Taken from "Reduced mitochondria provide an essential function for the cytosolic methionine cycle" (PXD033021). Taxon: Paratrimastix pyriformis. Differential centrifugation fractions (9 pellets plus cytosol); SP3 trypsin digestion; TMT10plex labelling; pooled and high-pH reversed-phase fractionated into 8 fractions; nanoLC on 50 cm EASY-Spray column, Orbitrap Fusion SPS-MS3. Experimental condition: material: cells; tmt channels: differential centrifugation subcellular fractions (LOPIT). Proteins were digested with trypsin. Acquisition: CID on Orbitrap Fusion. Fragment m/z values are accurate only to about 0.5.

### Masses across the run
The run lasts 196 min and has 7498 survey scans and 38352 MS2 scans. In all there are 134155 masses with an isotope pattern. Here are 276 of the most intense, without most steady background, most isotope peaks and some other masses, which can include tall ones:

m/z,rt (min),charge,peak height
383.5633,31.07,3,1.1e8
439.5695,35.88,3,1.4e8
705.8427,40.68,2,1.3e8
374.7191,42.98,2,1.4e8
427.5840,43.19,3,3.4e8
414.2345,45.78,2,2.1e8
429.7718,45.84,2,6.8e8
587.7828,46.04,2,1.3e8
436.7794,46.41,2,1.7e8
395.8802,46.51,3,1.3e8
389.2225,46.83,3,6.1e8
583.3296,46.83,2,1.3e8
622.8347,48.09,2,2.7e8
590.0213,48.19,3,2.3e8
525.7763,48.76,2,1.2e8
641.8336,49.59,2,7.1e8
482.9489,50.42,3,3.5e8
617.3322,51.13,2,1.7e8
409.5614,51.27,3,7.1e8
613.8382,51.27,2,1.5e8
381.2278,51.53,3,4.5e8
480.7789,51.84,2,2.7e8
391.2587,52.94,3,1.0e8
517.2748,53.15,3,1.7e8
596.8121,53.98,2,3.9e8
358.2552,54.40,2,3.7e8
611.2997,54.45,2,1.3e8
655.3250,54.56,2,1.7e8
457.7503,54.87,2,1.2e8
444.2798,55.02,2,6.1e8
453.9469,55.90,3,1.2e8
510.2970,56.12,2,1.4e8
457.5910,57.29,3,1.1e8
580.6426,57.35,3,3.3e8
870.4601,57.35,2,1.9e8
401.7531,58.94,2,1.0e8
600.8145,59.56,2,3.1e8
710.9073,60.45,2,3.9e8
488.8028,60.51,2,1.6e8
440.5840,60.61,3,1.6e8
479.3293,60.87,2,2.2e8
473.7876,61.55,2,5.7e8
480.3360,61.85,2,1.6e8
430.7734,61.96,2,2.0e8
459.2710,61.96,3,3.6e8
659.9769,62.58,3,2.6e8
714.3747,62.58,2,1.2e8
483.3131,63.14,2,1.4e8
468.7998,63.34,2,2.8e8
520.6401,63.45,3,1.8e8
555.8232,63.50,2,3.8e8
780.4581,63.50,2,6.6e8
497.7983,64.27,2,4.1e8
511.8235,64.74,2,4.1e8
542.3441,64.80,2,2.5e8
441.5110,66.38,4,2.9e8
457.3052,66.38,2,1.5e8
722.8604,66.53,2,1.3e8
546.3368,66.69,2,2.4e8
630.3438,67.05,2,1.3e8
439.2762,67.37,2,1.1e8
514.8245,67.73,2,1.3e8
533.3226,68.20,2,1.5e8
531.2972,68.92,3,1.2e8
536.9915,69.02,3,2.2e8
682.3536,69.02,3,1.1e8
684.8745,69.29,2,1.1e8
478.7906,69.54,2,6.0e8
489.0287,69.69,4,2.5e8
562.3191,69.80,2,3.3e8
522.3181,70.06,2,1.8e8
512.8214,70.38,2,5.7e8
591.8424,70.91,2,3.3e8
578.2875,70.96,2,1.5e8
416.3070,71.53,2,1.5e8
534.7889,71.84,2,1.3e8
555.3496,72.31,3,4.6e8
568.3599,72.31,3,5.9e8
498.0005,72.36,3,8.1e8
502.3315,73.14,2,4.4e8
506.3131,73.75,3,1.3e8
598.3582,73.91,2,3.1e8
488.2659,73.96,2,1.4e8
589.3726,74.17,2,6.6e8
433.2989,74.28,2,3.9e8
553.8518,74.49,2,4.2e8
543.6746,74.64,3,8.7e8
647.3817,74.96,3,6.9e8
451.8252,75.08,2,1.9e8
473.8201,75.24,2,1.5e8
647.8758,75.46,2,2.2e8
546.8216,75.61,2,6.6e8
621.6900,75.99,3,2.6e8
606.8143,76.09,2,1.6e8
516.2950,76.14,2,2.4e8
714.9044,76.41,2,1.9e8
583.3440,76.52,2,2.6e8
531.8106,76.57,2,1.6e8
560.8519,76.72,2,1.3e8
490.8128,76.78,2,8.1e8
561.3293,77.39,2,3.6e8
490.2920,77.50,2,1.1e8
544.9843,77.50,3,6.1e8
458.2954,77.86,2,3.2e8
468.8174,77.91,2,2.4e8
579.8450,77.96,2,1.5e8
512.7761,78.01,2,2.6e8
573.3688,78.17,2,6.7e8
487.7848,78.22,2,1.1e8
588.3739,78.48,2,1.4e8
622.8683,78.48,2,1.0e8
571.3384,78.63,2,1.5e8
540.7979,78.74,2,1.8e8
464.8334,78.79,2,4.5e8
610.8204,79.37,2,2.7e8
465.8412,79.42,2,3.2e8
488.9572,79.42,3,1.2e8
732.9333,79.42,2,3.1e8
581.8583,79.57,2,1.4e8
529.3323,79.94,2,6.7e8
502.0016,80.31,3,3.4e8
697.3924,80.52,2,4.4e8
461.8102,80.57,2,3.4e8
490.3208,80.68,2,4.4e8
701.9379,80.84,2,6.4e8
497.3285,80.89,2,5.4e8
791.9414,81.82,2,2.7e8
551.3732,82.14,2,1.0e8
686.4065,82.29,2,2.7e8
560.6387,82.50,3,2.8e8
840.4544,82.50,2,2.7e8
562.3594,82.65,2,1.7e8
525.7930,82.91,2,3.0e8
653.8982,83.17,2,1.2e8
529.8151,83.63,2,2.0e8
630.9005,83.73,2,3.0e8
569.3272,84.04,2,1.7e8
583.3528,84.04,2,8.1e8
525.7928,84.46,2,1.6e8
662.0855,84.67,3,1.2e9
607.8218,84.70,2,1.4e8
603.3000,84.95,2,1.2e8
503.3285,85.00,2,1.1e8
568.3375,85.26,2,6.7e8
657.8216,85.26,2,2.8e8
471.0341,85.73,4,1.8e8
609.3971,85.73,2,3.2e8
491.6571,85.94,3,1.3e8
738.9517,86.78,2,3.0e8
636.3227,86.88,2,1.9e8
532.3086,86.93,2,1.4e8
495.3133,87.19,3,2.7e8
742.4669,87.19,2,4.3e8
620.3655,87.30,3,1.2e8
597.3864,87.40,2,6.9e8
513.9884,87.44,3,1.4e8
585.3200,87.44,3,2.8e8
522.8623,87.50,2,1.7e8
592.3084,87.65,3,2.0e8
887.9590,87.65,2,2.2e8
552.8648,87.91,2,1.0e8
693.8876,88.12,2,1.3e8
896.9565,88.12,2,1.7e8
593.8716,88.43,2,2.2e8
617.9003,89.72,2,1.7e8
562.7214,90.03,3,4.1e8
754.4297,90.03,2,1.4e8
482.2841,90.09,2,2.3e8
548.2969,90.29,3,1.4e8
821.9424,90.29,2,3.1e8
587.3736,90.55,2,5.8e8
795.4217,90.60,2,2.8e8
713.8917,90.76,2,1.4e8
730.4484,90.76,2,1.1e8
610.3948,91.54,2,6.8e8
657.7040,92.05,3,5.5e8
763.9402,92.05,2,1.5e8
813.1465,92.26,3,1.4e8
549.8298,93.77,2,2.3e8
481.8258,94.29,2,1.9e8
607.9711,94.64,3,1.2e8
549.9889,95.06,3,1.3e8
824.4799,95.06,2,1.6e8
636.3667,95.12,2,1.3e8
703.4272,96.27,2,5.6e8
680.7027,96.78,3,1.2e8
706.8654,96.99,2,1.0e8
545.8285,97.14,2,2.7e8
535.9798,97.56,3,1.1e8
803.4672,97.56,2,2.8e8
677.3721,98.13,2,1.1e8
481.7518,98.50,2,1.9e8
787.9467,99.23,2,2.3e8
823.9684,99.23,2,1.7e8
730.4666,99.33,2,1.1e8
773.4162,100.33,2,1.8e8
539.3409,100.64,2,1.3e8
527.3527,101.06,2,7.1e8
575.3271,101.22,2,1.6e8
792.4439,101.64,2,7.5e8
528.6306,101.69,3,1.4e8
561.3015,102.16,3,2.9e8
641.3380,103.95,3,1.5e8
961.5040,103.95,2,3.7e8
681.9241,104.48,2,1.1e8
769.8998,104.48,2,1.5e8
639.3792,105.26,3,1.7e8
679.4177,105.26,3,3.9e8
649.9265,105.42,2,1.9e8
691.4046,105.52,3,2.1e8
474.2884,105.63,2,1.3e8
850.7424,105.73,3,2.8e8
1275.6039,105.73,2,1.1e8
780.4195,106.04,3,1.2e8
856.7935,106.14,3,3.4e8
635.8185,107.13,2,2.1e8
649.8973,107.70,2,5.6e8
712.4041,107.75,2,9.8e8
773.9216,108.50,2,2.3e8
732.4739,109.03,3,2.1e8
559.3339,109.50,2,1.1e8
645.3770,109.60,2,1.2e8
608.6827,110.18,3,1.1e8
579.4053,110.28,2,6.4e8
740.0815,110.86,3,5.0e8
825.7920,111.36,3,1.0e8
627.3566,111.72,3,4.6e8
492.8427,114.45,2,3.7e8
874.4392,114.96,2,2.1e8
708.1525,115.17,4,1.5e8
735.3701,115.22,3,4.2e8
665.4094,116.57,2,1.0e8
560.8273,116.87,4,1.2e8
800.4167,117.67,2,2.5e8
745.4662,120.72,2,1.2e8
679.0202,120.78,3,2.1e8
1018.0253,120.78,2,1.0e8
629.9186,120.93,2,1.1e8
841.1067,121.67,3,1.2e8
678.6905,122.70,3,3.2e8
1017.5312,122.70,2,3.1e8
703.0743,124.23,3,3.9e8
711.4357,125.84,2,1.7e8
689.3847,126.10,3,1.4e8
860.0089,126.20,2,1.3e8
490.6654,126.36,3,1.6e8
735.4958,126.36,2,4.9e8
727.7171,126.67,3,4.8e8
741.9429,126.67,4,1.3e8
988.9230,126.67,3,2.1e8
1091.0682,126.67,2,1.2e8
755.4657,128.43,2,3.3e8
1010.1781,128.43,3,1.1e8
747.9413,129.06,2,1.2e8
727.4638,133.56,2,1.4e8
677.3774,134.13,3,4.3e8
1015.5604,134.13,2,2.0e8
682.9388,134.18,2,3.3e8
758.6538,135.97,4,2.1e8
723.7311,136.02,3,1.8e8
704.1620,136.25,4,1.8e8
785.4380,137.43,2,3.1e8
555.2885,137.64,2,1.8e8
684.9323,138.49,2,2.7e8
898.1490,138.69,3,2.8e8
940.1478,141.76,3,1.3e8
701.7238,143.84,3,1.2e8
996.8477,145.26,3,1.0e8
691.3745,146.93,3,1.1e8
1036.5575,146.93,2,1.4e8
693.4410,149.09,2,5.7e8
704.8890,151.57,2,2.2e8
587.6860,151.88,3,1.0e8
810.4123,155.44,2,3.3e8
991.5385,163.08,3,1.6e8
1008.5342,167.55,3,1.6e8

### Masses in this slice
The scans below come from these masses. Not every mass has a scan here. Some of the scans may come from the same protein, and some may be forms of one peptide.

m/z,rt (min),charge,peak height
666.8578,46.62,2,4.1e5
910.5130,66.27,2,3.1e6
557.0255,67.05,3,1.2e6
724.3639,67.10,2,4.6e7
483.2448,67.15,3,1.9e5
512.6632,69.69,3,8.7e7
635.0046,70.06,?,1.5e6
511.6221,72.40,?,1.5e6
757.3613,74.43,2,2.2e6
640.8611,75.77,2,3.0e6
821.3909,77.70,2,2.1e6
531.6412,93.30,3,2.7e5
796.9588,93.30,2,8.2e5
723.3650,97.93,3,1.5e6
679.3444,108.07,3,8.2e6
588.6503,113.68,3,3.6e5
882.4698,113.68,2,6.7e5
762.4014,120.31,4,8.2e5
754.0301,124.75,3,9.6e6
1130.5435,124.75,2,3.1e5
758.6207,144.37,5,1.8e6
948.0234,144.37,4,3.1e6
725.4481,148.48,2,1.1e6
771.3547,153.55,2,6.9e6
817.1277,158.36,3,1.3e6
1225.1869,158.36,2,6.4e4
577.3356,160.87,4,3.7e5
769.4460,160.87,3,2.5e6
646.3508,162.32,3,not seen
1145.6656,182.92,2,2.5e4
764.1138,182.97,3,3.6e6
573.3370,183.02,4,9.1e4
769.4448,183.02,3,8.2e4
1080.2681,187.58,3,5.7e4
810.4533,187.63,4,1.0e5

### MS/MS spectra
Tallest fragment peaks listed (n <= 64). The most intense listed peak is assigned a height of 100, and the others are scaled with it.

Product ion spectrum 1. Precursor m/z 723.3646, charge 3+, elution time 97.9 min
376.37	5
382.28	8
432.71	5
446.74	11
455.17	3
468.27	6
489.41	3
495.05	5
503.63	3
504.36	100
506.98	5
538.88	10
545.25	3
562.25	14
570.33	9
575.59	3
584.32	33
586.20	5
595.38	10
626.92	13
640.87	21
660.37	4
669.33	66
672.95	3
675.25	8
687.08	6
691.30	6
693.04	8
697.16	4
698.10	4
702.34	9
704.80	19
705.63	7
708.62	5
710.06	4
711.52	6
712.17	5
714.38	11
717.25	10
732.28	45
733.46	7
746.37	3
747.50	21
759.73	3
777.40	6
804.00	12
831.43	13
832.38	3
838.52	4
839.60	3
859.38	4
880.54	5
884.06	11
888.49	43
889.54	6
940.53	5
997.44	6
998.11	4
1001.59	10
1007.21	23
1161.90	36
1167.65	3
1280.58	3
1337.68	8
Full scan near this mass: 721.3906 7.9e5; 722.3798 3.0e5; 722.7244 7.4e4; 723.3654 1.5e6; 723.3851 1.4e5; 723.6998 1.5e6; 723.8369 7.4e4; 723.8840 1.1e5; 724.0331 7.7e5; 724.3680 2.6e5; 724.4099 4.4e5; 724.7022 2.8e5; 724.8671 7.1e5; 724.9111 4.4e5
Identified fragments:
562.25 → y4
675.25 → y5
732.28 → y6
831.43 → y7
888.49 → y8
1001.59 → y9
382.28 → b4^2+
446.74 → b5^2+
504.36 → b6^2+
1167.65 → b7
584.32 → b7^2+
1280.58 → b8
640.87 → b8^2+
1337.68 → b9
669.33 → b9^2+
747.50 → b11^2+
804.00 → b12^2+
884.06 → b13^2+
940.53 → b14^2+
997.44 → b15^2+
545.25 → y4-NH3
714.38 → y6-H2O
746.37 → b4-NH3
733.46 → y6 iso1
832.38 → y7 iso1
889.54 → y8 iso1
Call: [TMT6plex]-RTFEEDC[Carbamidomethyl]LGVGLC[Carbamidomethyl]INR, confident
From: Ubiquitinconjugating enzyme subfamily protein (PAPYR_6789, A0ABQ8UK41)

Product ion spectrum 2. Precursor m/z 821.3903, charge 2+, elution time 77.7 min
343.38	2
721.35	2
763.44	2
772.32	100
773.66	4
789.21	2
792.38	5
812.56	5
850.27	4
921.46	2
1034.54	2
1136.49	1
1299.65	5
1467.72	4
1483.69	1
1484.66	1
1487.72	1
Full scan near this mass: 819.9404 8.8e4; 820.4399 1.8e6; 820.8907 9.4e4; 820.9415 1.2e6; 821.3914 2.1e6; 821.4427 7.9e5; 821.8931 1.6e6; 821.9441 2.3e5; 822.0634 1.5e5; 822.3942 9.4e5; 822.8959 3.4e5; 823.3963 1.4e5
Identified fragments:
721.35 → y6
850.27 → y7
1136.49 → y10
1299.65 → y11
343.38 → b1
792.38 → b5
921.46 → b6
1034.54 → b7
1467.72 → b11
812.56 → parent-H2O^2+
Call: [TMT6plex]-IYGNDELSC[Carbamidomethyl]ADR, confident
From: Rhodopsin-like GPCR transmembrane domain (PAPYR_390, A0ABQ8UXF2)

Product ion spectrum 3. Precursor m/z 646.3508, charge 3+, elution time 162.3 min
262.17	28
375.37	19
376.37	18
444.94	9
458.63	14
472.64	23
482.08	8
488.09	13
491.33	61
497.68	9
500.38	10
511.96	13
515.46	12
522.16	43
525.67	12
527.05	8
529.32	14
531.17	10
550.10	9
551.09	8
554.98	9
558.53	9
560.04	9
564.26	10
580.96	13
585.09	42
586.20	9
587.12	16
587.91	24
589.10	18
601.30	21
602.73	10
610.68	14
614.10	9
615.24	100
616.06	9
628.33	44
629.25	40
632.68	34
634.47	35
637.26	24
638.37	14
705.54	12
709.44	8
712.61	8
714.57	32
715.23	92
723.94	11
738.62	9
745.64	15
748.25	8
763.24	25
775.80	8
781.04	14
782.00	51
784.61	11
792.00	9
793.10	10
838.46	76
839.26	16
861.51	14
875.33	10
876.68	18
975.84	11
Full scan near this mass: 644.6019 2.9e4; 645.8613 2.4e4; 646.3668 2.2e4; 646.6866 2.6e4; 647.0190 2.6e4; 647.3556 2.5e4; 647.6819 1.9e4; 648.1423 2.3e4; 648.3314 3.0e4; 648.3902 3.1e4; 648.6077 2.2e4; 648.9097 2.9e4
Identified fragments:
262.17 → y2
375.37 → y3
876.68 → y7
975.84 → y8
781.04 → y15^2+
634.47 → b4
861.51 → b7
482.08 → b8^2+
587.91 → b10^2+
782.00 → b13^2+
838.46 → b14^2+
Call: [TMT6plex]-FGEAGAVTVLC[Carbamidomethyl]DLLSR, fairly confident
From: Lysine-specific histone demethylase 1A (PAPYR_10287, A0ABQ8U6A8)

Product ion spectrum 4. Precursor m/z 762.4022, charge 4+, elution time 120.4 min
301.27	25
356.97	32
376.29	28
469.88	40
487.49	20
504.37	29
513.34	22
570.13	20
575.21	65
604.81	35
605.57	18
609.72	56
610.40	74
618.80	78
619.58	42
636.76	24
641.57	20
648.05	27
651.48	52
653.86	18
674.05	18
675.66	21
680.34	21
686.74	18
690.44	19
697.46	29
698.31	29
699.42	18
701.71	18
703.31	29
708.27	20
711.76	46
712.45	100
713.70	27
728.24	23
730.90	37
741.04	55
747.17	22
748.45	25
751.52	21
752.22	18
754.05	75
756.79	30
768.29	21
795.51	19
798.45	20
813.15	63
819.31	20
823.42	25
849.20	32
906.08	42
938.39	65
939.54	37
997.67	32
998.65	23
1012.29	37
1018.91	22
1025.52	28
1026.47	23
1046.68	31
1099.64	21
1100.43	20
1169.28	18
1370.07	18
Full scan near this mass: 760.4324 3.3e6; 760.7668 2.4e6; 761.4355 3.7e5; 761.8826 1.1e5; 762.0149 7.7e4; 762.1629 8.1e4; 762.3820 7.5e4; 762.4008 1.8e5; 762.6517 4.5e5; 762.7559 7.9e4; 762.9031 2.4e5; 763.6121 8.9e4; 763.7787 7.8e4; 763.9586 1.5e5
Identified fragments:
376.29 → y1
504.37 → y2
575.21 → y3
712.45 → y4
938.39 → y6
469.88 → y6^2+
1025.52 → y7
513.34 → y7^2+
651.48 → y9^2+
756.79 → y11^2+
813.15 → y12^2+
906.08 → y13^2+
728.24 → y16^3+
1012.29 → b7
618.80 → b9^2+
711.76 → b10^2+
768.29 → b11^2+
823.42 → y5-H2O
939.54 → y6 iso1
1026.47 → y7 iso1
Call: [TMT6plex]-SAYNEAFSHWIPIYISPEHAQK[TMT6plex], confident
From: Ubiquitinconjugating enzyme subfamily protein (PAPYR_6789, A0ABQ8UK41)

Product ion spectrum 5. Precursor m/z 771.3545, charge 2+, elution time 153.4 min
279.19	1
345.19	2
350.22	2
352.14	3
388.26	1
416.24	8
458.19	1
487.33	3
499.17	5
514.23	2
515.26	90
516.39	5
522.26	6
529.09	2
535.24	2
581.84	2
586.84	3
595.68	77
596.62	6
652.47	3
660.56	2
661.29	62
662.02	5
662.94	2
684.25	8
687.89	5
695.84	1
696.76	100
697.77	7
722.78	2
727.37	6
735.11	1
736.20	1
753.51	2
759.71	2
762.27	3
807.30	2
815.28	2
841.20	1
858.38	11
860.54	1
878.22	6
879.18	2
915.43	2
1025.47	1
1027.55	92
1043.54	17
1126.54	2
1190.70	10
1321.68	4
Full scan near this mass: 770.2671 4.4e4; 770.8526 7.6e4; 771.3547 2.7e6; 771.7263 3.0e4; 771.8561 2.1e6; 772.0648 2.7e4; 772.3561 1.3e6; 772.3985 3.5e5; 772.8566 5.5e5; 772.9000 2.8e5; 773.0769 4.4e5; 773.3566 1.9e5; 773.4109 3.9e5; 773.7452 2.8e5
Identified fragments:
352.14 → y3
499.17 → y4
684.25 → y6
815.28 → y7
1027.55 → y9
345.19 → b1
416.24 → b2
515.26 → b3
727.37 → b5
858.38 → b6
915.43 → b7
1043.54 → b8
1190.70 → b9
1321.68 → b10
1025.47 → b8-H2O
388.26 → a2
487.33 → a3
762.27 → parent-H2O^2+
516.39 → b3 iso1
Call: [TMT6plex]-DAVPDMGQFMAM, confident
From: Ubiquitinconjugating enzyme subfamily protein (PAPYR_6789, A0ABQ8UK41)

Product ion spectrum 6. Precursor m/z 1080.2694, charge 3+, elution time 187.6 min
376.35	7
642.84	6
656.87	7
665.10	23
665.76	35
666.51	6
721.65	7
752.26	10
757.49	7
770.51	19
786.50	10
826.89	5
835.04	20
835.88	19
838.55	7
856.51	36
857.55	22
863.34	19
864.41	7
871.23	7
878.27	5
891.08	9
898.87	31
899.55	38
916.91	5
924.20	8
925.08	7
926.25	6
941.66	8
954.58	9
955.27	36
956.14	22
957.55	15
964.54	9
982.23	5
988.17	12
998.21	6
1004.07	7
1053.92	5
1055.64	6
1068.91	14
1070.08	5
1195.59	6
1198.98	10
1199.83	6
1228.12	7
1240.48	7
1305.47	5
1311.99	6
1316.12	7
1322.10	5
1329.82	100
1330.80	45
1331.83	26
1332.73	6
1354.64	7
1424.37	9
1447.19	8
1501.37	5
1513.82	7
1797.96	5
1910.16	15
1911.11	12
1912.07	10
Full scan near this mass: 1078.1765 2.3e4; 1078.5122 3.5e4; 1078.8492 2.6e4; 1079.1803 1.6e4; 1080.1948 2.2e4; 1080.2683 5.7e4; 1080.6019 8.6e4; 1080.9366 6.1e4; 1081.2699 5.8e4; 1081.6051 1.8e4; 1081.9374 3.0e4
Identified fragments:
376.35 → y1
1329.82 → y10
665.76 → y10^2+
1513.82 → y12
1797.96 → y15
856.51 → b6
835.04 → b13^2+
863.34 → b14^2+
898.87 → b15^2+
1910.16 → b16
1004.07 → b17^2+
838.55 → b6-H2O
955.27 → y16-H2O^2+ or b16^2+
857.55 → b6 iso1
1330.80 → y10 iso1
1911.11 → b16 iso1
Call: [TMT6plex]-FIGPLVPMLDENLGALPPAVEESMLK[TMT6plex], fairly confident
From: Ubiquitinconjugating enzyme subfamily protein (PAPYR_6789, A0ABQ8UK41)

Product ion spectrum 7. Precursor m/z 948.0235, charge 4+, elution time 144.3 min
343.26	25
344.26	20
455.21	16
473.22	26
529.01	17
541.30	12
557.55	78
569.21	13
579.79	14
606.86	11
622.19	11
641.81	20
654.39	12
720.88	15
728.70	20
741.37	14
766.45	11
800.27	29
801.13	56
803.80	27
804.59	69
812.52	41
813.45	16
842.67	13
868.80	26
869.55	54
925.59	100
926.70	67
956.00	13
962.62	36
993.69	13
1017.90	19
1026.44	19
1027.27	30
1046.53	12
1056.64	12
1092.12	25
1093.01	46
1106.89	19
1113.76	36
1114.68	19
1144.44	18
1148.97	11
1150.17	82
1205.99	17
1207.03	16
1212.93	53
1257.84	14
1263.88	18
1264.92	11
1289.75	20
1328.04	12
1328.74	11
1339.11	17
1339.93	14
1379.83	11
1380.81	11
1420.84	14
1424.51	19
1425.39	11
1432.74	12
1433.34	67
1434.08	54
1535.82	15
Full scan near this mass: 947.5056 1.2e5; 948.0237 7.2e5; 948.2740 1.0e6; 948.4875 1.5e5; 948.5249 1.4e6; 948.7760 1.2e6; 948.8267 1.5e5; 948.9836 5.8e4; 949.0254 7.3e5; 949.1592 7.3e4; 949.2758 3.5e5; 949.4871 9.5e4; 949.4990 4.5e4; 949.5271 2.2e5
Identified fragments:
473.22 → y2
1056.64 → y5
529.01 → y5^2+
1113.76 → y6
557.55 → y6^2+
1212.93 → y7
606.86 → y7^2+
1092.12 → y14^2+
728.70 → y14^3+
1148.97 → y15^2+
1205.99 → y16^2+
842.67 → y17^3+
1328.04 → y18^2+
1432.74 → y20^2+
343.26 → b1
541.30 → b3
654.39 → b4
741.37 → b5
812.52 → b6
925.59 → b7
1379.83 → b11
869.55 → b14^2+
1027.27 → b16^2+
1339.11 → b21^2+
813.45 → b6 iso1
926.70 → b7 iso1
1114.68 → y6 iso1
1380.81 → b11 iso1
Call: [TMT6plex]-LPTISALPLEDNLMEWHC[Carbamidomethyl]NLVGPEK[TMT6plex]PK[TMT6plex], confident
From: Ubiquitinconjugating enzyme subfamily protein (PAPYR_6789, A0ABQ8UK41)

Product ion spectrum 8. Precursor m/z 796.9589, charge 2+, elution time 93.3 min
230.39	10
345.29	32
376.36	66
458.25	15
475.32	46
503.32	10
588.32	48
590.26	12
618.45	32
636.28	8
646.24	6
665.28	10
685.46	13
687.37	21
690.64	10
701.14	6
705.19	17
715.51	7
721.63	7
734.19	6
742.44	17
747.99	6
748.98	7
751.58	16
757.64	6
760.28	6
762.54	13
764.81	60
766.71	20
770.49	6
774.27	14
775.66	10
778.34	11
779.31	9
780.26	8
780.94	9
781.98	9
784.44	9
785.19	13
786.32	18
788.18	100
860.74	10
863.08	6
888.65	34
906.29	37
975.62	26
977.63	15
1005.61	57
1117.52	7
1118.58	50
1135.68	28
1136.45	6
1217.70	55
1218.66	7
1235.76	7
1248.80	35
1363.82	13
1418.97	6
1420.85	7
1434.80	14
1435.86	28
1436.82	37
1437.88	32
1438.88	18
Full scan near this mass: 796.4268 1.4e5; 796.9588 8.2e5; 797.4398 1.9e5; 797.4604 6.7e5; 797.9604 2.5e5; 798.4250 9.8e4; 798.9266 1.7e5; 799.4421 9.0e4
Identified fragments:
376.36 → y1
475.32 → y2
588.32 → y3
888.65 → y6
975.62 → y7
1135.68 → y8
1248.80 → y9
345.29 → b1
458.25 → b2
618.45 → b3
705.19 → b4
906.29 → b6
1005.61 → b7
1118.58 → b8
1217.70 → b9
1117.52 → y8-H2O
774.27 → b5-H2O
590.26 → a3
977.63 → a7
687.37 → b4-H2O or y4
788.18 → parent-H2O^2+
1218.66 → b9 iso1
Call: [TMT6plex]-DLC[Carbamidomethyl]SSNVLVK[TMT6plex], confident
From: Inner dynein arm light chain (PAPYR_2987, A0ABQ8UNJ6)

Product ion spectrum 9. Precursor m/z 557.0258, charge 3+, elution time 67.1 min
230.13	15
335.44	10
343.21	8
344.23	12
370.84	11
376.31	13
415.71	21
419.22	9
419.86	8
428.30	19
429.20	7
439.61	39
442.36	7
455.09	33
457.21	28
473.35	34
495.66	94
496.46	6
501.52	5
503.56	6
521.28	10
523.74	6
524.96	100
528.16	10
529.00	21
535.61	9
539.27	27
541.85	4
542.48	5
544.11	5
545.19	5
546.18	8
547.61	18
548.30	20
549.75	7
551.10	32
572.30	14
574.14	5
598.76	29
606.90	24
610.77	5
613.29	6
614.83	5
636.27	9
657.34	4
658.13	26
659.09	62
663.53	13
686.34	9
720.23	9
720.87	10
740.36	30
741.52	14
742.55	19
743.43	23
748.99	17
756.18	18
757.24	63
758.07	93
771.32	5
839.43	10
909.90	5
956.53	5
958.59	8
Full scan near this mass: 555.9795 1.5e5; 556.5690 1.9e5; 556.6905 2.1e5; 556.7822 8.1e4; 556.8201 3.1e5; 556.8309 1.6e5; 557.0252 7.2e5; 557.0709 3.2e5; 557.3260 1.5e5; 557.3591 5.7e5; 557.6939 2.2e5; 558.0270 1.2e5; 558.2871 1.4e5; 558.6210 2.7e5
Against scan 7, this peptide measures about 2120.01 Da lighter. The peaks in common include scan 7's y2, y5^2+ and y7^2+.
Identified fragments:
376.31 → y1
473.35 → y2
529.00 → y5^2+
606.90 → y7^2+
663.53 → y8^2+
344.23 → b1
457.21 → b2
613.29 → b4
839.43 → b6
539.27 → b3-NH3
551.10 → parent-H2O^3+
Call: [TMT6plex]-NLVGPEK[TMT6plex]PK[TMT6plex], confident
From: Ubiquitinconjugating enzyme subfamily protein (PAPYR_6789, A0ABQ8UK41)

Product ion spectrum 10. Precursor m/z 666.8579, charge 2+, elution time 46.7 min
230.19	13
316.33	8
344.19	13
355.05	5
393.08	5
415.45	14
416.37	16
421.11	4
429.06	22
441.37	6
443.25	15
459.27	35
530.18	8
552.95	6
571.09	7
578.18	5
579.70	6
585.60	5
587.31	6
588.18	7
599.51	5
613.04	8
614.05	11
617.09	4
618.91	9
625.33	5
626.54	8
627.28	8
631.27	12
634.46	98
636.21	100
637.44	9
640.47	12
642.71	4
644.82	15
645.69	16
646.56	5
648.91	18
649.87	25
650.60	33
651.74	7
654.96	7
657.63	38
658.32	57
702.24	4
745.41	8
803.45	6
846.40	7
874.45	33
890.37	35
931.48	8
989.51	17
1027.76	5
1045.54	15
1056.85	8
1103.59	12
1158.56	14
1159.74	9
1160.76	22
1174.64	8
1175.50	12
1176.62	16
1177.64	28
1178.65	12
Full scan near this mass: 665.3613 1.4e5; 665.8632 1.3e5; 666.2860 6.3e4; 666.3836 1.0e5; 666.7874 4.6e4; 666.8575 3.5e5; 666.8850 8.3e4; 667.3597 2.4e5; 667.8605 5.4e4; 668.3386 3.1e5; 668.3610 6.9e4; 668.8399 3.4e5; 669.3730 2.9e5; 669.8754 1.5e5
Identified fragments:
459.27 → y4
588.18 → y5
702.24 → y6
803.45 → y7
890.37 → y8
989.51 → y9
344.19 → b1
443.25 → b2
530.18 → b3
631.27 → b4
745.41 → b5
874.45 → b6
931.48 → b7
1045.54 → b8
1158.56 → b9
316.33 → a1
846.40 → a6
658.32 → parent-H2O^2+
1159.74 → b9 iso1
Call: [TMT6plex]-NVSTNEGNLR, confident
From: Lysine-specific histone demethylase 1A (PAPYR_10287, A0ABQ8U6A8)

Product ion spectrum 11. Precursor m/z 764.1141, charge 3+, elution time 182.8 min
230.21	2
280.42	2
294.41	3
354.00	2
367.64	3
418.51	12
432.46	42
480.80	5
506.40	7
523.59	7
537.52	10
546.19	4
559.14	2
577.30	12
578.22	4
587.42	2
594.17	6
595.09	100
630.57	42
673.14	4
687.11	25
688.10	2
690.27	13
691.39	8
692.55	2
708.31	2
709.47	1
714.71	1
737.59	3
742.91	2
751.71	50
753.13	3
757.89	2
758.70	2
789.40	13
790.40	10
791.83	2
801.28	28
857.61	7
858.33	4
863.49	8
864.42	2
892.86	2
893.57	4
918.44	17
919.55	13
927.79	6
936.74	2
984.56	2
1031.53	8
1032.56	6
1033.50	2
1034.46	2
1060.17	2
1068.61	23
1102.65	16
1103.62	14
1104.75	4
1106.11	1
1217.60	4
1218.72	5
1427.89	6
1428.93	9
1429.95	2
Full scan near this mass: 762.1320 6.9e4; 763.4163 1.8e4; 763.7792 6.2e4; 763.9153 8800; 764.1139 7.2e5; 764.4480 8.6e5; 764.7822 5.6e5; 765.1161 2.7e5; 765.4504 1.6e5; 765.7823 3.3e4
Identified fragments:
577.30 → y5
690.27 → y6
789.40 → y7
918.44 → y8
1031.53 → y9
1102.65 → y10
1217.60 → y11
1427.89 → y13
587.42 → b1
294.41 → b1^2+
367.64 → b2^2+
863.49 → b3
432.46 → b3^2+
480.80 → b4^2+
537.52 → b5^2+
595.09 → b6^2+
630.57 → b7^2+
687.11 → b8^2+
751.71 → b9^2+
801.28 → b10^2+
857.61 → b11^2+
936.74 → b13^2+
578.22 → y5 iso1
864.42 → b3 iso1
919.55 → y8 iso1
1032.56 → y9 iso1
Call: [TMT6plex]-K[TMT6plex]FEPLDALEVLASLMR, confident
From: Ubiquitinconjugating enzyme subfamily protein (PAPYR_6789, A0ABQ8UK41)

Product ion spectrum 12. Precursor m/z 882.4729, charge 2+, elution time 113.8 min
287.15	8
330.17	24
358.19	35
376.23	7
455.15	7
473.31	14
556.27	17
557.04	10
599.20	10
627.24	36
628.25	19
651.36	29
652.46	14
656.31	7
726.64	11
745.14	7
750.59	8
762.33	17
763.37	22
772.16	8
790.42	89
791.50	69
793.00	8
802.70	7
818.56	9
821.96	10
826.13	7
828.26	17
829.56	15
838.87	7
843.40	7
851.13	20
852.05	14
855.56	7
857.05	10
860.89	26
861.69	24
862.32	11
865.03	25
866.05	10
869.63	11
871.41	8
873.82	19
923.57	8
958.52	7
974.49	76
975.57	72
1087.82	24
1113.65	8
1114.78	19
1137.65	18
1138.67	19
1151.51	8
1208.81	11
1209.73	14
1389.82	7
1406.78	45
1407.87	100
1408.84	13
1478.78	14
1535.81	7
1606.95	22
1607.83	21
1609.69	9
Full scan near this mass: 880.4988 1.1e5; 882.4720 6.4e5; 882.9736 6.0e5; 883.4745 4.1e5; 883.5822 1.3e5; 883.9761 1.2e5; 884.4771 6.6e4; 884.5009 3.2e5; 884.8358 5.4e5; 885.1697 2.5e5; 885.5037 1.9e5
Identified fragments:
651.36 → y5
974.49 → y8
1137.65 → y9
1406.78 → y12
287.15 → b1
358.19 → b2
455.15 → b3
556.27 → b4
627.24 → b5
790.42 → b6
1113.65 → b9
763.37 → y6-NH3
1389.82 → y12-NH3
330.17 → a2
762.33 → a6 or y6-H2O
628.25 → b5 iso1
652.46 → y5 iso1
Call: [TMT6plex]-GAPTAYPPEMFVVR, confident
From: Inner dynein arm light chain (PAPYR_2987, A0ABQ8UNJ6)

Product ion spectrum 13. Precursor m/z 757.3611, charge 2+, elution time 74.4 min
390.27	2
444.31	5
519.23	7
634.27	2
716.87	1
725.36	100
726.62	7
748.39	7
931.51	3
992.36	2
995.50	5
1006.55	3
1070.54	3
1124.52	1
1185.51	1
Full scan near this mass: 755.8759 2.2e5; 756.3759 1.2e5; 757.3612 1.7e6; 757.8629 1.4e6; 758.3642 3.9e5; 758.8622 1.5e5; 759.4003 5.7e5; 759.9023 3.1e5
Identified fragments:
390.27 → y3
519.23 → y4
1070.54 → y9
1185.51 → y10
444.31 → b2
995.50 → b7
1124.52 → b8
748.39 → parent-H2O^2+
Call: [TMT6plex]-VDAFM[Oxidation]ADETNR, confident
From: Ubiquitinconjugating enzyme subfamily protein (PAPYR_6789, A0ABQ8UK41)

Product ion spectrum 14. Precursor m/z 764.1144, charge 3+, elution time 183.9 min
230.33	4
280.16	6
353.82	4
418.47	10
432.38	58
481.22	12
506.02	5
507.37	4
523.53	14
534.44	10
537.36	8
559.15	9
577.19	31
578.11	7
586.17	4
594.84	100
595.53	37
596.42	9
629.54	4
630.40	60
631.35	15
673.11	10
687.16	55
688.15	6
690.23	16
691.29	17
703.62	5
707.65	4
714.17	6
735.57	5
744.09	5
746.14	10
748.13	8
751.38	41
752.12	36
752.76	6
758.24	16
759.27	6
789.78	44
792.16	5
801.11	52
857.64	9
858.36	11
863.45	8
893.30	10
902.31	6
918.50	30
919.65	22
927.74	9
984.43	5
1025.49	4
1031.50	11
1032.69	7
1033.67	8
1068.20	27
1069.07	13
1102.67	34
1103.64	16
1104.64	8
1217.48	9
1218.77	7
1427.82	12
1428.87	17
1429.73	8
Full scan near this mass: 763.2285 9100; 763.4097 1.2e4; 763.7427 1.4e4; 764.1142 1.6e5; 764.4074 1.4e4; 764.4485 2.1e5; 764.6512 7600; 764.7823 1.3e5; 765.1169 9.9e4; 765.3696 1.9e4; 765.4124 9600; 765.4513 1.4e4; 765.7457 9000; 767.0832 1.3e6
Same precursor as scan 11. Recurring here: scan 11's y5, y6, y7, y8, y9, y10, y11 and y13.
Identified fragments:
577.19 → y5
690.23 → y6
789.78 → y7
918.50 → y8
1031.50 → y9
1102.67 → y10
1217.48 → y11
1427.82 → y13
863.45 → b3
432.38 → b3^2+
481.22 → b4^2+
537.36 → b5^2+
594.84 → b6^2+
630.40 → b7^2+
687.16 → b8^2+
751.38 → b9^2+
801.11 → b10^2+
857.64 → b11^2+
893.30 → b12^2+
507.37 → y9-H2O^2+
792.16 → b10-H2O^2+
927.74 → b13-H2O^2+
758.24 → parent-H2O^3+
578.11 → y5 iso1
919.65 → y8 iso1
1032.69 → y9 iso1
1103.64 → y10 iso1
Call: [TMT6plex]-K[TMT6plex]FEPLDALEVLASLMR, confident
From: Ubiquitinconjugating enzyme subfamily protein (PAPYR_6789, A0ABQ8UK41)

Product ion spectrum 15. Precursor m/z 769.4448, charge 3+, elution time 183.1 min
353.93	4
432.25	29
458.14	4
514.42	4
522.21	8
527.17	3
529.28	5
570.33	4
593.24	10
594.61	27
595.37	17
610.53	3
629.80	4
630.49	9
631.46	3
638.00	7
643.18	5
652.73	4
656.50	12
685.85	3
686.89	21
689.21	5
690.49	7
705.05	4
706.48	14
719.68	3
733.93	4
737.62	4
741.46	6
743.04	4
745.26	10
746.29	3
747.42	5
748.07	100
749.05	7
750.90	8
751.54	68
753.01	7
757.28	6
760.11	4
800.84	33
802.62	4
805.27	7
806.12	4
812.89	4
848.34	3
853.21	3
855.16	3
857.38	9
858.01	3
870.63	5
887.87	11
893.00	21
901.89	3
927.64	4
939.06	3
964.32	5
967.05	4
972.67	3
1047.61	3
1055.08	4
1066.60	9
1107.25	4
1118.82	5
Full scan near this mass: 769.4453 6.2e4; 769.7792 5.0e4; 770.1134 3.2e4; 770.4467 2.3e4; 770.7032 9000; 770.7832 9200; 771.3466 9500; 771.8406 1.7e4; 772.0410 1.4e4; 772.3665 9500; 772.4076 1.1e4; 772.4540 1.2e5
Compared with scan 14, this peptide measures about 15.99 Da heavier. Recurring here: scan 14's b3^2+, b6^2+, b7^2+, b8^2+, b9^2+, b10^2+, b11^2+ and b12^2+. Shifted by that mass: scan 14's y5 to 593.24, y9 to 1047.61.
Identified fragments:
522.21 → y4
593.24 → y5
805.27 → y7
1047.61 → y9
432.25 → b3^2+
594.61 → b6^2+
630.49 → b7^2+
686.89 → b8^2+
751.54 → b9^2+
800.84 → b10^2+
857.38 → b11^2+
893.00 → b12^2+
1066.60 → b15^2+
706.48 → y6 or a2
806.12 → y7 iso1
Call: [TMT6plex]-K[TMT6plex]FEPLDALEVLASLM[Oxidation]R, confident
From: Ubiquitinconjugating enzyme subfamily protein (PAPYR_6789, A0ABQ8UK41)

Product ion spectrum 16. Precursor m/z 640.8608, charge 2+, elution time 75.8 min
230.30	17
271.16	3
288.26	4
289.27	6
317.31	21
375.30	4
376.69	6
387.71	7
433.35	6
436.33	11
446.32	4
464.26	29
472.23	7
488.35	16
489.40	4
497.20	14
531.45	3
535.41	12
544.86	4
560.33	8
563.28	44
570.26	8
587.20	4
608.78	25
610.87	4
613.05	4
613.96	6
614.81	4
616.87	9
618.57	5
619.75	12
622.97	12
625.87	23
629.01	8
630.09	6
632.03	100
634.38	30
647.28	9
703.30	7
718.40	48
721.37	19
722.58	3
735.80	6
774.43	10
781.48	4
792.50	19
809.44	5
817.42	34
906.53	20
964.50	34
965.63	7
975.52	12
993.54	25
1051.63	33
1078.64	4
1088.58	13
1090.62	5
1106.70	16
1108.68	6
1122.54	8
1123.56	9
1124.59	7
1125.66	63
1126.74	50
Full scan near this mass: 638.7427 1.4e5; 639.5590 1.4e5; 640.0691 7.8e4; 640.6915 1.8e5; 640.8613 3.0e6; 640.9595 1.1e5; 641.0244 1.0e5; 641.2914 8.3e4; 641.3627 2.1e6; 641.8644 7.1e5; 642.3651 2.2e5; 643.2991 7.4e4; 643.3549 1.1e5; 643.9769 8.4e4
Identified fragments:
288.26 → y2
375.30 → y3
560.33 → y5
647.28 → y6
718.40 → y7
817.42 → y8
964.50 → y9
317.31 → b1
464.26 → b2
563.28 → b3
634.38 → b4
721.37 → b5
792.50 → b6
906.53 → b7
993.54 → b8
1106.70 → b9
271.16 → y2-NH3
472.23 → y4-NH3
446.32 → b2-H2O
774.43 → b6-H2O
975.52 → b8-H2O
1088.58 → b9-H2O
289.27 → a1
436.33 → a2
535.41 → a3
1078.64 → a9
632.03 → parent-H2O^2+
Call: [TMT6plex]-SFVASANSLR, confident
From: Ubiquitinconjugating enzyme subfamily protein (PAPYR_6789, A0ABQ8UK41)

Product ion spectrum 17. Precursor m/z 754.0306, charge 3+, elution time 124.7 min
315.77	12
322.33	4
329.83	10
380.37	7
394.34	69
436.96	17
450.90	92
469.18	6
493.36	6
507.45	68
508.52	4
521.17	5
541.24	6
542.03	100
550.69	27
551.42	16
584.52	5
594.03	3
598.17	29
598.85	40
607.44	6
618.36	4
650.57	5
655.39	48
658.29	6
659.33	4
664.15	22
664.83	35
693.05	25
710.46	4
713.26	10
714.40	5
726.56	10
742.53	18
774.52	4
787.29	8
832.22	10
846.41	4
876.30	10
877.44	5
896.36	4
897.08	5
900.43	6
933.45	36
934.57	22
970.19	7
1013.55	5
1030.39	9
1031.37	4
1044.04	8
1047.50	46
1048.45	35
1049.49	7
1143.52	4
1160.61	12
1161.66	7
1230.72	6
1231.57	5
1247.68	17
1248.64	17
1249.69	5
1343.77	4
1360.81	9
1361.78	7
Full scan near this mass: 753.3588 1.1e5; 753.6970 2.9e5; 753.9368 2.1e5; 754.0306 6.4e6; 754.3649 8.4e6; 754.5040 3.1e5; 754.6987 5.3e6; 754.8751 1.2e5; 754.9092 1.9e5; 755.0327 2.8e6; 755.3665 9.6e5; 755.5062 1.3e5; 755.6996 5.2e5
Identified fragments:
322.33 → y2
469.18 → y3
598.17 → y4
713.26 → y5
876.30 → y6
933.45 → y7
1047.50 → y8
1160.61 → y9
1247.68 → y10
1360.81 → y11
521.17 → b2
658.29 → b3
329.83 → b3^2+
787.29 → b4
394.34 → b4^2+
900.43 → b5
450.90 → b5^2+
1013.55 → b6
507.45 → b6^2+
550.69 → b7^2+
607.44 → b8^2+
664.83 → b9^2+
693.05 → b10^2+
774.52 → b11^2+
832.22 → b12^2+
896.36 → b13^2+
970.19 → b14^2+
1030.39 → y8-NH3
1143.52 → y9-NH3
655.39 → b9-H2O^2+
493.36 → a2
659.33 → b3 iso1
714.40 → y5 iso1
877.44 → y6 iso1
934.57 → y7 iso1
1031.37 → y8-NH3 iso1
1048.45 → y8 iso1
1161.66 → y9 iso1
1361.78 → y11 iso1
Call: [TMT6plex]-MC[Carbamidomethyl]HEILSINGYDEFFR, confident
From: Ubiquitinconjugating enzyme subfamily protein (PAPYR_6789, A0ABQ8UK41)

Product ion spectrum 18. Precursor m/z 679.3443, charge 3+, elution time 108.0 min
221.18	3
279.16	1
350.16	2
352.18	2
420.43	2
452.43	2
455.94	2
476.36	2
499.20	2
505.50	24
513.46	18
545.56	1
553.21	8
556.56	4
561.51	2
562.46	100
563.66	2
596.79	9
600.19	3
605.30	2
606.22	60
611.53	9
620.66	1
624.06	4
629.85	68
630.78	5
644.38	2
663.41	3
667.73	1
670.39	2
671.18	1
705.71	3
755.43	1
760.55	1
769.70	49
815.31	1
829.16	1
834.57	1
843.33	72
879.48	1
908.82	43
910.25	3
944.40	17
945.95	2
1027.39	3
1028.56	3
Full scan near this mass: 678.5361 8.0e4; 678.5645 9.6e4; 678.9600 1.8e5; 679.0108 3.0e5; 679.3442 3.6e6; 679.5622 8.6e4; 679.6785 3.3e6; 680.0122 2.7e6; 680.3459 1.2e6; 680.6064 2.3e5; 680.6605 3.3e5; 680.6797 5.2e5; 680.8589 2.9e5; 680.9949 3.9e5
Identified fragments:
221.18 → y2
1027.39 → y9
420.43 → b3^2+
505.50 → b5^2+
611.53 → b7^2+
705.71 → b9^2+
769.70 → b10^2+
513.46 → b10^3+
843.33 → b11^2+
562.46 → b11^3+
908.82 → b12^2+
606.22 → b12^3+
944.40 → b13^2+
629.85 → b13^3+
Call: [TMT6plex]-HK[TMT6plex]DAVPDMGQFMAM, confident
From: Ubiquitinconjugating enzyme subfamily protein (PAPYR_6789, A0ABQ8UK41)

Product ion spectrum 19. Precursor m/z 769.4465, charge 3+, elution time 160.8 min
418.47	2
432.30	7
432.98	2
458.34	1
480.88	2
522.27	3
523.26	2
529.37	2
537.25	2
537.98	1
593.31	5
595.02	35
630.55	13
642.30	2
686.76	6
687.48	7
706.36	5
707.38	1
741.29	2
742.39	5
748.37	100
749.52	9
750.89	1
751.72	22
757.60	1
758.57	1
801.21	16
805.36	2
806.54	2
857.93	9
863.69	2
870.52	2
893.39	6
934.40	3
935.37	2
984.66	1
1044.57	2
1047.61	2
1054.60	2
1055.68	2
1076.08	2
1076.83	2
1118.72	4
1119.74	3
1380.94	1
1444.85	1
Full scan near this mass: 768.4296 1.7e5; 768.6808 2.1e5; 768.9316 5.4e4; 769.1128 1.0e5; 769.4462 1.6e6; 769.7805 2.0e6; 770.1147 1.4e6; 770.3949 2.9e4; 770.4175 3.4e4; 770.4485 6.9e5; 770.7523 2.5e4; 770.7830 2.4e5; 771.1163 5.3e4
The same precursor as scan 15, but 22 min earlier. Recurring here: scan 15's b7^2+, b9^2+, b10^2+, b12^2+, y4, y5, y7 and y9.
Identified fragments:
522.27 → y4
593.31 → y5
706.36 → y6
805.36 → y7
934.40 → y8
1047.61 → y9
1118.72 → y10
863.69 → b3
432.30 → b3^2+
537.25 → b5^2+
595.02 → b6^2+
630.55 → b7^2+
751.72 → b9^2+
801.21 → b10^2+
857.93 → b11^2+
893.39 → b12^2+
742.39 → b9-H2O^2+
707.38 → y6 iso1
935.37 → y8 iso1
1119.74 → y10 iso1
Call: [TMT6plex]-K[TMT6plex]FEPLDALEVLASLM[Oxidation]R, confident
From: Ubiquitinconjugating enzyme subfamily protein (PAPYR_6789, A0ABQ8UK41)

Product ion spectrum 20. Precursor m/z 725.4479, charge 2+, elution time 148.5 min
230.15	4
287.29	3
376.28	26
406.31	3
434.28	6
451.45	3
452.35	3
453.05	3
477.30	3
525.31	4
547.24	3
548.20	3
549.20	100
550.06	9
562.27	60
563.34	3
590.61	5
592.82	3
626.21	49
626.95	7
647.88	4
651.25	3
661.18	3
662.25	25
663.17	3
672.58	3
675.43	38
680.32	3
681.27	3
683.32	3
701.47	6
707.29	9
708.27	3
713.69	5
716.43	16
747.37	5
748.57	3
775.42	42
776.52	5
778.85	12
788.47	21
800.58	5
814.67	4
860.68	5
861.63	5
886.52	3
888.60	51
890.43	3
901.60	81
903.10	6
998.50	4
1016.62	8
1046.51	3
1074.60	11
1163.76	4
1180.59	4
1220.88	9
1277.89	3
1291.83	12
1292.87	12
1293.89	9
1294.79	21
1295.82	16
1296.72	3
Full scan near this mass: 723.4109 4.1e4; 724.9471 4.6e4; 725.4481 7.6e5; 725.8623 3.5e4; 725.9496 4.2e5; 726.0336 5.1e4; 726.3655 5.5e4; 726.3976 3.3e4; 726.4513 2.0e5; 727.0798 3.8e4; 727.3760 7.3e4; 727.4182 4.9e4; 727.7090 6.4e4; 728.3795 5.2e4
Identified fragments:
376.28 → y1
562.27 → y2
675.43 → y3
788.47 → y4
901.60 → y5
451.45 → y5^2+
1016.62 → y6
1163.76 → y7
287.29 → b1
434.28 → b2
549.20 → b3
662.25 → b4
775.42 → b5
888.60 → b6
1074.60 → b7
406.31 → a2
716.43 → parent-H2O^2+
550.06 → b3 iso1
563.34 → y2 iso1
663.17 → b4 iso1
776.52 → b5 iso1
Call: [TMT6plex]-GFDLLIWK[TMT6plex], confident
From: Ubiquitin-like domain-containing protein (PAPYR_3187, A0ABQ8UMZ7)

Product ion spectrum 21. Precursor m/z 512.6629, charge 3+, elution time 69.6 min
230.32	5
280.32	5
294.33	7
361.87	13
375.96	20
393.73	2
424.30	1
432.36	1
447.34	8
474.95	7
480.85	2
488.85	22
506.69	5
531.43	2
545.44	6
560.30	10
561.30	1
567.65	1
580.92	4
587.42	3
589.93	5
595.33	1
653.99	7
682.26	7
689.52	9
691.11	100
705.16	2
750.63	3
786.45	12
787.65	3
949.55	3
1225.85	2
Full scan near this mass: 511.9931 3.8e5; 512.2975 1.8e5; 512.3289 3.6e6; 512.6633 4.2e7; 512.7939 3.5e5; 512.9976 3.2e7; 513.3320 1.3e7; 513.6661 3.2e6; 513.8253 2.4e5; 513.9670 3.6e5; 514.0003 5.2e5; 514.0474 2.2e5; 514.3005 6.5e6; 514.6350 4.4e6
Identified fragments:
447.34 → y2
560.30 → y3
689.52 → y4
786.45 → y5
949.55 → y6
587.42 → b1
294.33 → b1^2+
750.63 → b2
375.96 → b2^2+
488.85 → b4^2+
545.44 → b5^2+
580.92 → b6^2+
506.69 → parent-H2O^3+
561.30 → y3 iso1
787.65 → y5 iso1
Call: [TMT6plex]-K[TMT6plex]YPELAK[TMT6plex], confident
From: Ubiquitinconjugating enzyme subfamily protein (PAPYR_6789, A0ABQ8UK41)

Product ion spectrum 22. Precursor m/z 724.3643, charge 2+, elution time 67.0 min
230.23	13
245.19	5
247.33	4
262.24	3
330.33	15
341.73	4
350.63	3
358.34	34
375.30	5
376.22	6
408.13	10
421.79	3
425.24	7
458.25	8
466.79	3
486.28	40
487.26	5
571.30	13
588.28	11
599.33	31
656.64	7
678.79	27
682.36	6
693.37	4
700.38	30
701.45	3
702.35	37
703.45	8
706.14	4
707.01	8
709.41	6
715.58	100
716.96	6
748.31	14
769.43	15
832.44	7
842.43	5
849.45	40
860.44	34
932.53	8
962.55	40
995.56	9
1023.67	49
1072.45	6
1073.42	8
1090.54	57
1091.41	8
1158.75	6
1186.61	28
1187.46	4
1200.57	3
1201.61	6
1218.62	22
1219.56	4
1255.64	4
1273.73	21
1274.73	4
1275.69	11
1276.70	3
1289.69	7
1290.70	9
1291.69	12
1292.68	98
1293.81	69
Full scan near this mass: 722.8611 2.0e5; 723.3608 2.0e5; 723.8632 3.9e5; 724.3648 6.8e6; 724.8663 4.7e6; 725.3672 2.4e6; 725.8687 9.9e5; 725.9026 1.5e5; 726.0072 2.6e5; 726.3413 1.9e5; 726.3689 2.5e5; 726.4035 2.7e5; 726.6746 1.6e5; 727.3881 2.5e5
Identified fragments:
262.24 → y2
425.24 → y3
588.28 → y4
748.31 → y5
849.45 → y6
962.55 → y7
1090.54 → y8
358.34 → b1
486.28 → b2
599.33 → b3
700.38 → b4
860.44 → b5
1023.67 → b6
1186.61 → b7
1273.73 → b8
245.19 → y2-NH3
408.13 → y3-NH3
1072.45 → y8-H2O
1073.42 → y8-NH3
682.36 → b4-H2O
842.43 → b5-H2O
1255.64 → b8-H2O
330.33 → a1
458.25 → a2
995.56 → a6
571.30 → a3 or y4-NH3
715.58 → parent-H2O^2+
487.26 → b2 iso1
701.45 → b4 iso1
1091.41 → y8 iso1
1187.46 → b7 iso1
1274.73 → b8 iso1
Call: [TMT6plex]-QQLTC[Carbamidomethyl]YYSR, confident
From: Ubiquitinconjugating enzyme subfamily protein (PAPYR_6789, A0ABQ8UK41)

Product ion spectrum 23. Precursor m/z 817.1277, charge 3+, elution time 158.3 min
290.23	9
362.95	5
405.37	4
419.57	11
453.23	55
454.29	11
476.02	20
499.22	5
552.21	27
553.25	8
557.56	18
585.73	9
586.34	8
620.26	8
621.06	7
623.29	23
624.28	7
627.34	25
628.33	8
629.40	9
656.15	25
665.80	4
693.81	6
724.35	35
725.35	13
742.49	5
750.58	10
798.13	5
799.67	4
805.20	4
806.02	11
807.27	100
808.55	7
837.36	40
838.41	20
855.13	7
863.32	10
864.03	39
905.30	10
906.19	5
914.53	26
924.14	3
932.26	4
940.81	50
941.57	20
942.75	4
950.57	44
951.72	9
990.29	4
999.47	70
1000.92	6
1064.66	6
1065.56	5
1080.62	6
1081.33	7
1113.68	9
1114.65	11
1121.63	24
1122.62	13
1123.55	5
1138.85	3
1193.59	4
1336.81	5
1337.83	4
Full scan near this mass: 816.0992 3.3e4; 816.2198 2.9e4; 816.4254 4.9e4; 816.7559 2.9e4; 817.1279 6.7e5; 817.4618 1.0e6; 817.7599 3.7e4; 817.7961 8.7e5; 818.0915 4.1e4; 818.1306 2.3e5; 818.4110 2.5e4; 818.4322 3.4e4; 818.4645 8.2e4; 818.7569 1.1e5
Identified fragments:
290.23 → y2
453.23 → y3
552.21 → y4
623.29 → y5
724.35 → y6
837.36 → y7
1064.66 → y9
1121.63 → y10
499.22 → b3
627.34 → b4
1113.68 → b8
629.40 → b10^2+
914.53 → b16^2+
999.47 → b18^2+
1080.62 → b19^2+
940.81 → b17-H2O^2+
476.02 → y8^2+ or b7^2+
750.58 → y14^2+ or b13^2+
807.27 → b14^2+ or y15^2+
863.32 → y16^2+ or b15^2+
950.57 → b7 or y8
454.29 → y3 iso1
553.25 → y4 iso1
624.28 → y5 iso1
628.33 → b4 iso1
725.35 → y6 iso1
838.41 → y7 iso1
1065.56 → y9 iso1
1122.62 → y10 iso1
Call: [TMT6plex]-GVLQPILYGSAGNLITAVYDR, confident
From: Ubiquitin-like domain-containing protein (PAPYR_3187, A0ABQ8UMZ7)

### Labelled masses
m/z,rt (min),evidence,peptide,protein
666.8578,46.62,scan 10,[TMT6plex]-NVSTNEGNLR,Lysine-specific histone demethylase 1A (A0ABQ8U6A8)
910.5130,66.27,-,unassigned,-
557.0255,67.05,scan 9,[TMT6plex]-NLVGPEK[TMT6plex]PK[TMT6plex],Ubiquitinconjugating enzyme subfamily protein (A0ABQ8UK41)
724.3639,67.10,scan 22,[TMT6plex]-QQLTC[Carbamidomethyl]YYSR,Ubiquitinconjugating enzyme subfamily protein (A0ABQ8UK41)
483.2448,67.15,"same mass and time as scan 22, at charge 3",[TMT6plex]-QQLTC[Carbamidomethyl]YYSR,Ubiquitinconjugating enzyme subfamily protein (A0ABQ8UK41)
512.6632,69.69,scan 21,[TMT6plex]-K[TMT6plex]YPELAK[TMT6plex],Ubiquitinconjugating enzyme subfamily protein (A0ABQ8UK41)
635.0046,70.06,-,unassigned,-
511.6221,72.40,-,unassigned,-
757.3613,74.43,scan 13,[TMT6plex]-VDAFM[Oxidation]ADETNR,Ubiquitinconjugating enzyme subfamily protein (A0ABQ8UK41)
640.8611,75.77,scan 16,[TMT6plex]-SFVASANSLR,Ubiquitinconjugating enzyme subfamily protein (A0ABQ8UK41)
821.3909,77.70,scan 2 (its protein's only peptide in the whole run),[TMT6plex]-IYGNDELSC[Carbamidomethyl]ADR,Rhodopsin-like GPCR transmembrane domain (A0ABQ8UXF2) (rests on one peptide)
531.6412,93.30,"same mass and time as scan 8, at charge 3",[TMT6plex]-DLC[Carbamidomethyl]SSNVLVK[TMT6plex],Inner dynein arm light chain (A0ABQ8UNJ6)
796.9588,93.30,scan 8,[TMT6plex]-DLC[Carbamidomethyl]SSNVLVK[TMT6plex],Inner dynein arm light chain (A0ABQ8UNJ6)
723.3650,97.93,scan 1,[TMT6plex]-RTFEEDC[Carbamidomethyl]LGVGLC[Carbamidomethyl]INR,Ubiquitinconjugating enzyme subfamily protein (A0ABQ8UK41)
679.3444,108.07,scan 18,[TMT6plex]-HK[TMT6plex]DAVPDMGQFMAM,Ubiquitinconjugating enzyme subfamily protein (A0ABQ8UK41)
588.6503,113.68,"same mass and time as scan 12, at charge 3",[TMT6plex]-GAPTAYPPEMFVVR,Inner dynein arm light chain (A0ABQ8UNJ6)
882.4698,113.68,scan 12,[TMT6plex]-GAPTAYPPEMFVVR,Inner dynein arm light chain (A0ABQ8UNJ6)
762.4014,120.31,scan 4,[TMT6plex]-SAYNEAFSHWIPIYISPEHAQK[TMT6plex],Ubiquitinconjugating enzyme subfamily protein (A0ABQ8UK41)
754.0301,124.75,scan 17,[TMT6plex]-MC[Carbamidomethyl]HEILSINGYDEFFR,Ubiquitinconjugating enzyme subfamily protein (A0ABQ8UK41)
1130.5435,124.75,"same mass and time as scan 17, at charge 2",[TMT6plex]-MC[Carbamidomethyl]HEILSINGYDEFFR,Ubiquitinconjugating enzyme subfamily protein (A0ABQ8UK41)
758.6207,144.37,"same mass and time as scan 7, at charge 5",[TMT6plex]-LPTISALPLEDNLMEWHC[Carbamidomethyl]NLVGPEK[TMT6plex]PK[TMT6plex],Ubiquitinconjugating enzyme subfamily protein (A0ABQ8UK41)
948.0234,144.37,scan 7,[TMT6plex]-LPTISALPLEDNLMEWHC[Carbamidomethyl]NLVGPEK[TMT6plex]PK[TMT6plex],Ubiquitinconjugating enzyme subfamily protein (A0ABQ8UK41)
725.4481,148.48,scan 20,[TMT6plex]-GFDLLIWK[TMT6plex],Ubiquitin-like domain-containing protein (A0ABQ8UMZ7)
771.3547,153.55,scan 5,[TMT6plex]-DAVPDMGQFMAM,Ubiquitinconjugating enzyme subfamily protein (A0ABQ8UK41)
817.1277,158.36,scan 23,[TMT6plex]-GVLQPILYGSAGNLITAVYDR,Ubiquitin-like domain-containing protein (A0ABQ8UMZ7)
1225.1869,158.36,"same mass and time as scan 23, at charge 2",[TMT6plex]-GVLQPILYGSAGNLITAVYDR,Ubiquitin-like domain-containing protein (A0ABQ8UMZ7)
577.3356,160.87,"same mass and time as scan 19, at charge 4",[TMT6plex]-K[TMT6plex]FEPLDALEVLASLM[Oxidation]R,Ubiquitinconjugating enzyme subfamily protein (A0ABQ8UK41)
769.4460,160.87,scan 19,[TMT6plex]-K[TMT6plex]FEPLDALEVLASLM[Oxidation]R,Ubiquitinconjugating enzyme subfamily protein (A0ABQ8UK41)
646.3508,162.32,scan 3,[TMT6plex]-FGEAGAVTVLC[Carbamidomethyl]DLLSR,Lysine-specific histone demethylase 1A (A0ABQ8U6A8)
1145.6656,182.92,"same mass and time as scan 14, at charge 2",[TMT6plex]-K[TMT6plex]FEPLDALEVLASLMR,Ubiquitinconjugating enzyme subfamily protein (A0ABQ8UK41)
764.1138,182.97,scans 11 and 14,[TMT6plex]-K[TMT6plex]FEPLDALEVLASLMR,Ubiquitinconjugating enzyme subfamily protein (A0ABQ8UK41)
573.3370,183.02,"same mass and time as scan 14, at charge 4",[TMT6plex]-K[TMT6plex]FEPLDALEVLASLMR,Ubiquitinconjugating enzyme subfamily protein (A0ABQ8UK41)
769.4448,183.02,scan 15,[TMT6plex]-K[TMT6plex]FEPLDALEVLASLM[Oxidation]R,Ubiquitinconjugating enzyme subfamily protein (A0ABQ8UK41)
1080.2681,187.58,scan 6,[TMT6plex]-FIGPLVPMLDENLGALPPAVEESMLK[TMT6plex],Ubiquitinconjugating enzyme subfamily protein (A0ABQ8UK41)
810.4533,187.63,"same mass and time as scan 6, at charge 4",[TMT6plex]-FIGPLVPMLDENLGALPPAVEESMLK[TMT6plex],Ubiquitinconjugating enzyme subfamily protein (A0ABQ8UK41)

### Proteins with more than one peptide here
- Scans 1, 4, 5, 6, 7, 9, 11, 13, 14, 15, 16, 17, 18, 19, 21 and 22: 13 peptides of Ubiquitinconjugating enzyme subfamily protein (PAPYR_6789, A0ABQ8UK41). These scans cover residues 36-62, 203-227, 257-278, 297-312, 358-382, 412-418, 437-446 and 458-499 of its 1479 residues.
- Scans 3 and 10: 2 peptides of Lysine-specific histone demethylase 1A (PAPYR_10287, A0ABQ8U6A8). These scans cover residues 319-328 and 471-486 of its 755 residues.
- Scans 8 and 12: 2 peptides of Inner dynein arm light chain (PAPYR_2987, A0ABQ8UNJ6). These scans cover residues 468-481 and 740-749 of its 1419 residues.
- Scans 20 and 23: 2 peptides of Ubiquitin-like domain-containing protein (PAPYR_3187, A0ABQ8UMZ7). These scans cover residues 227-234 and 351-371 of its 435 residues.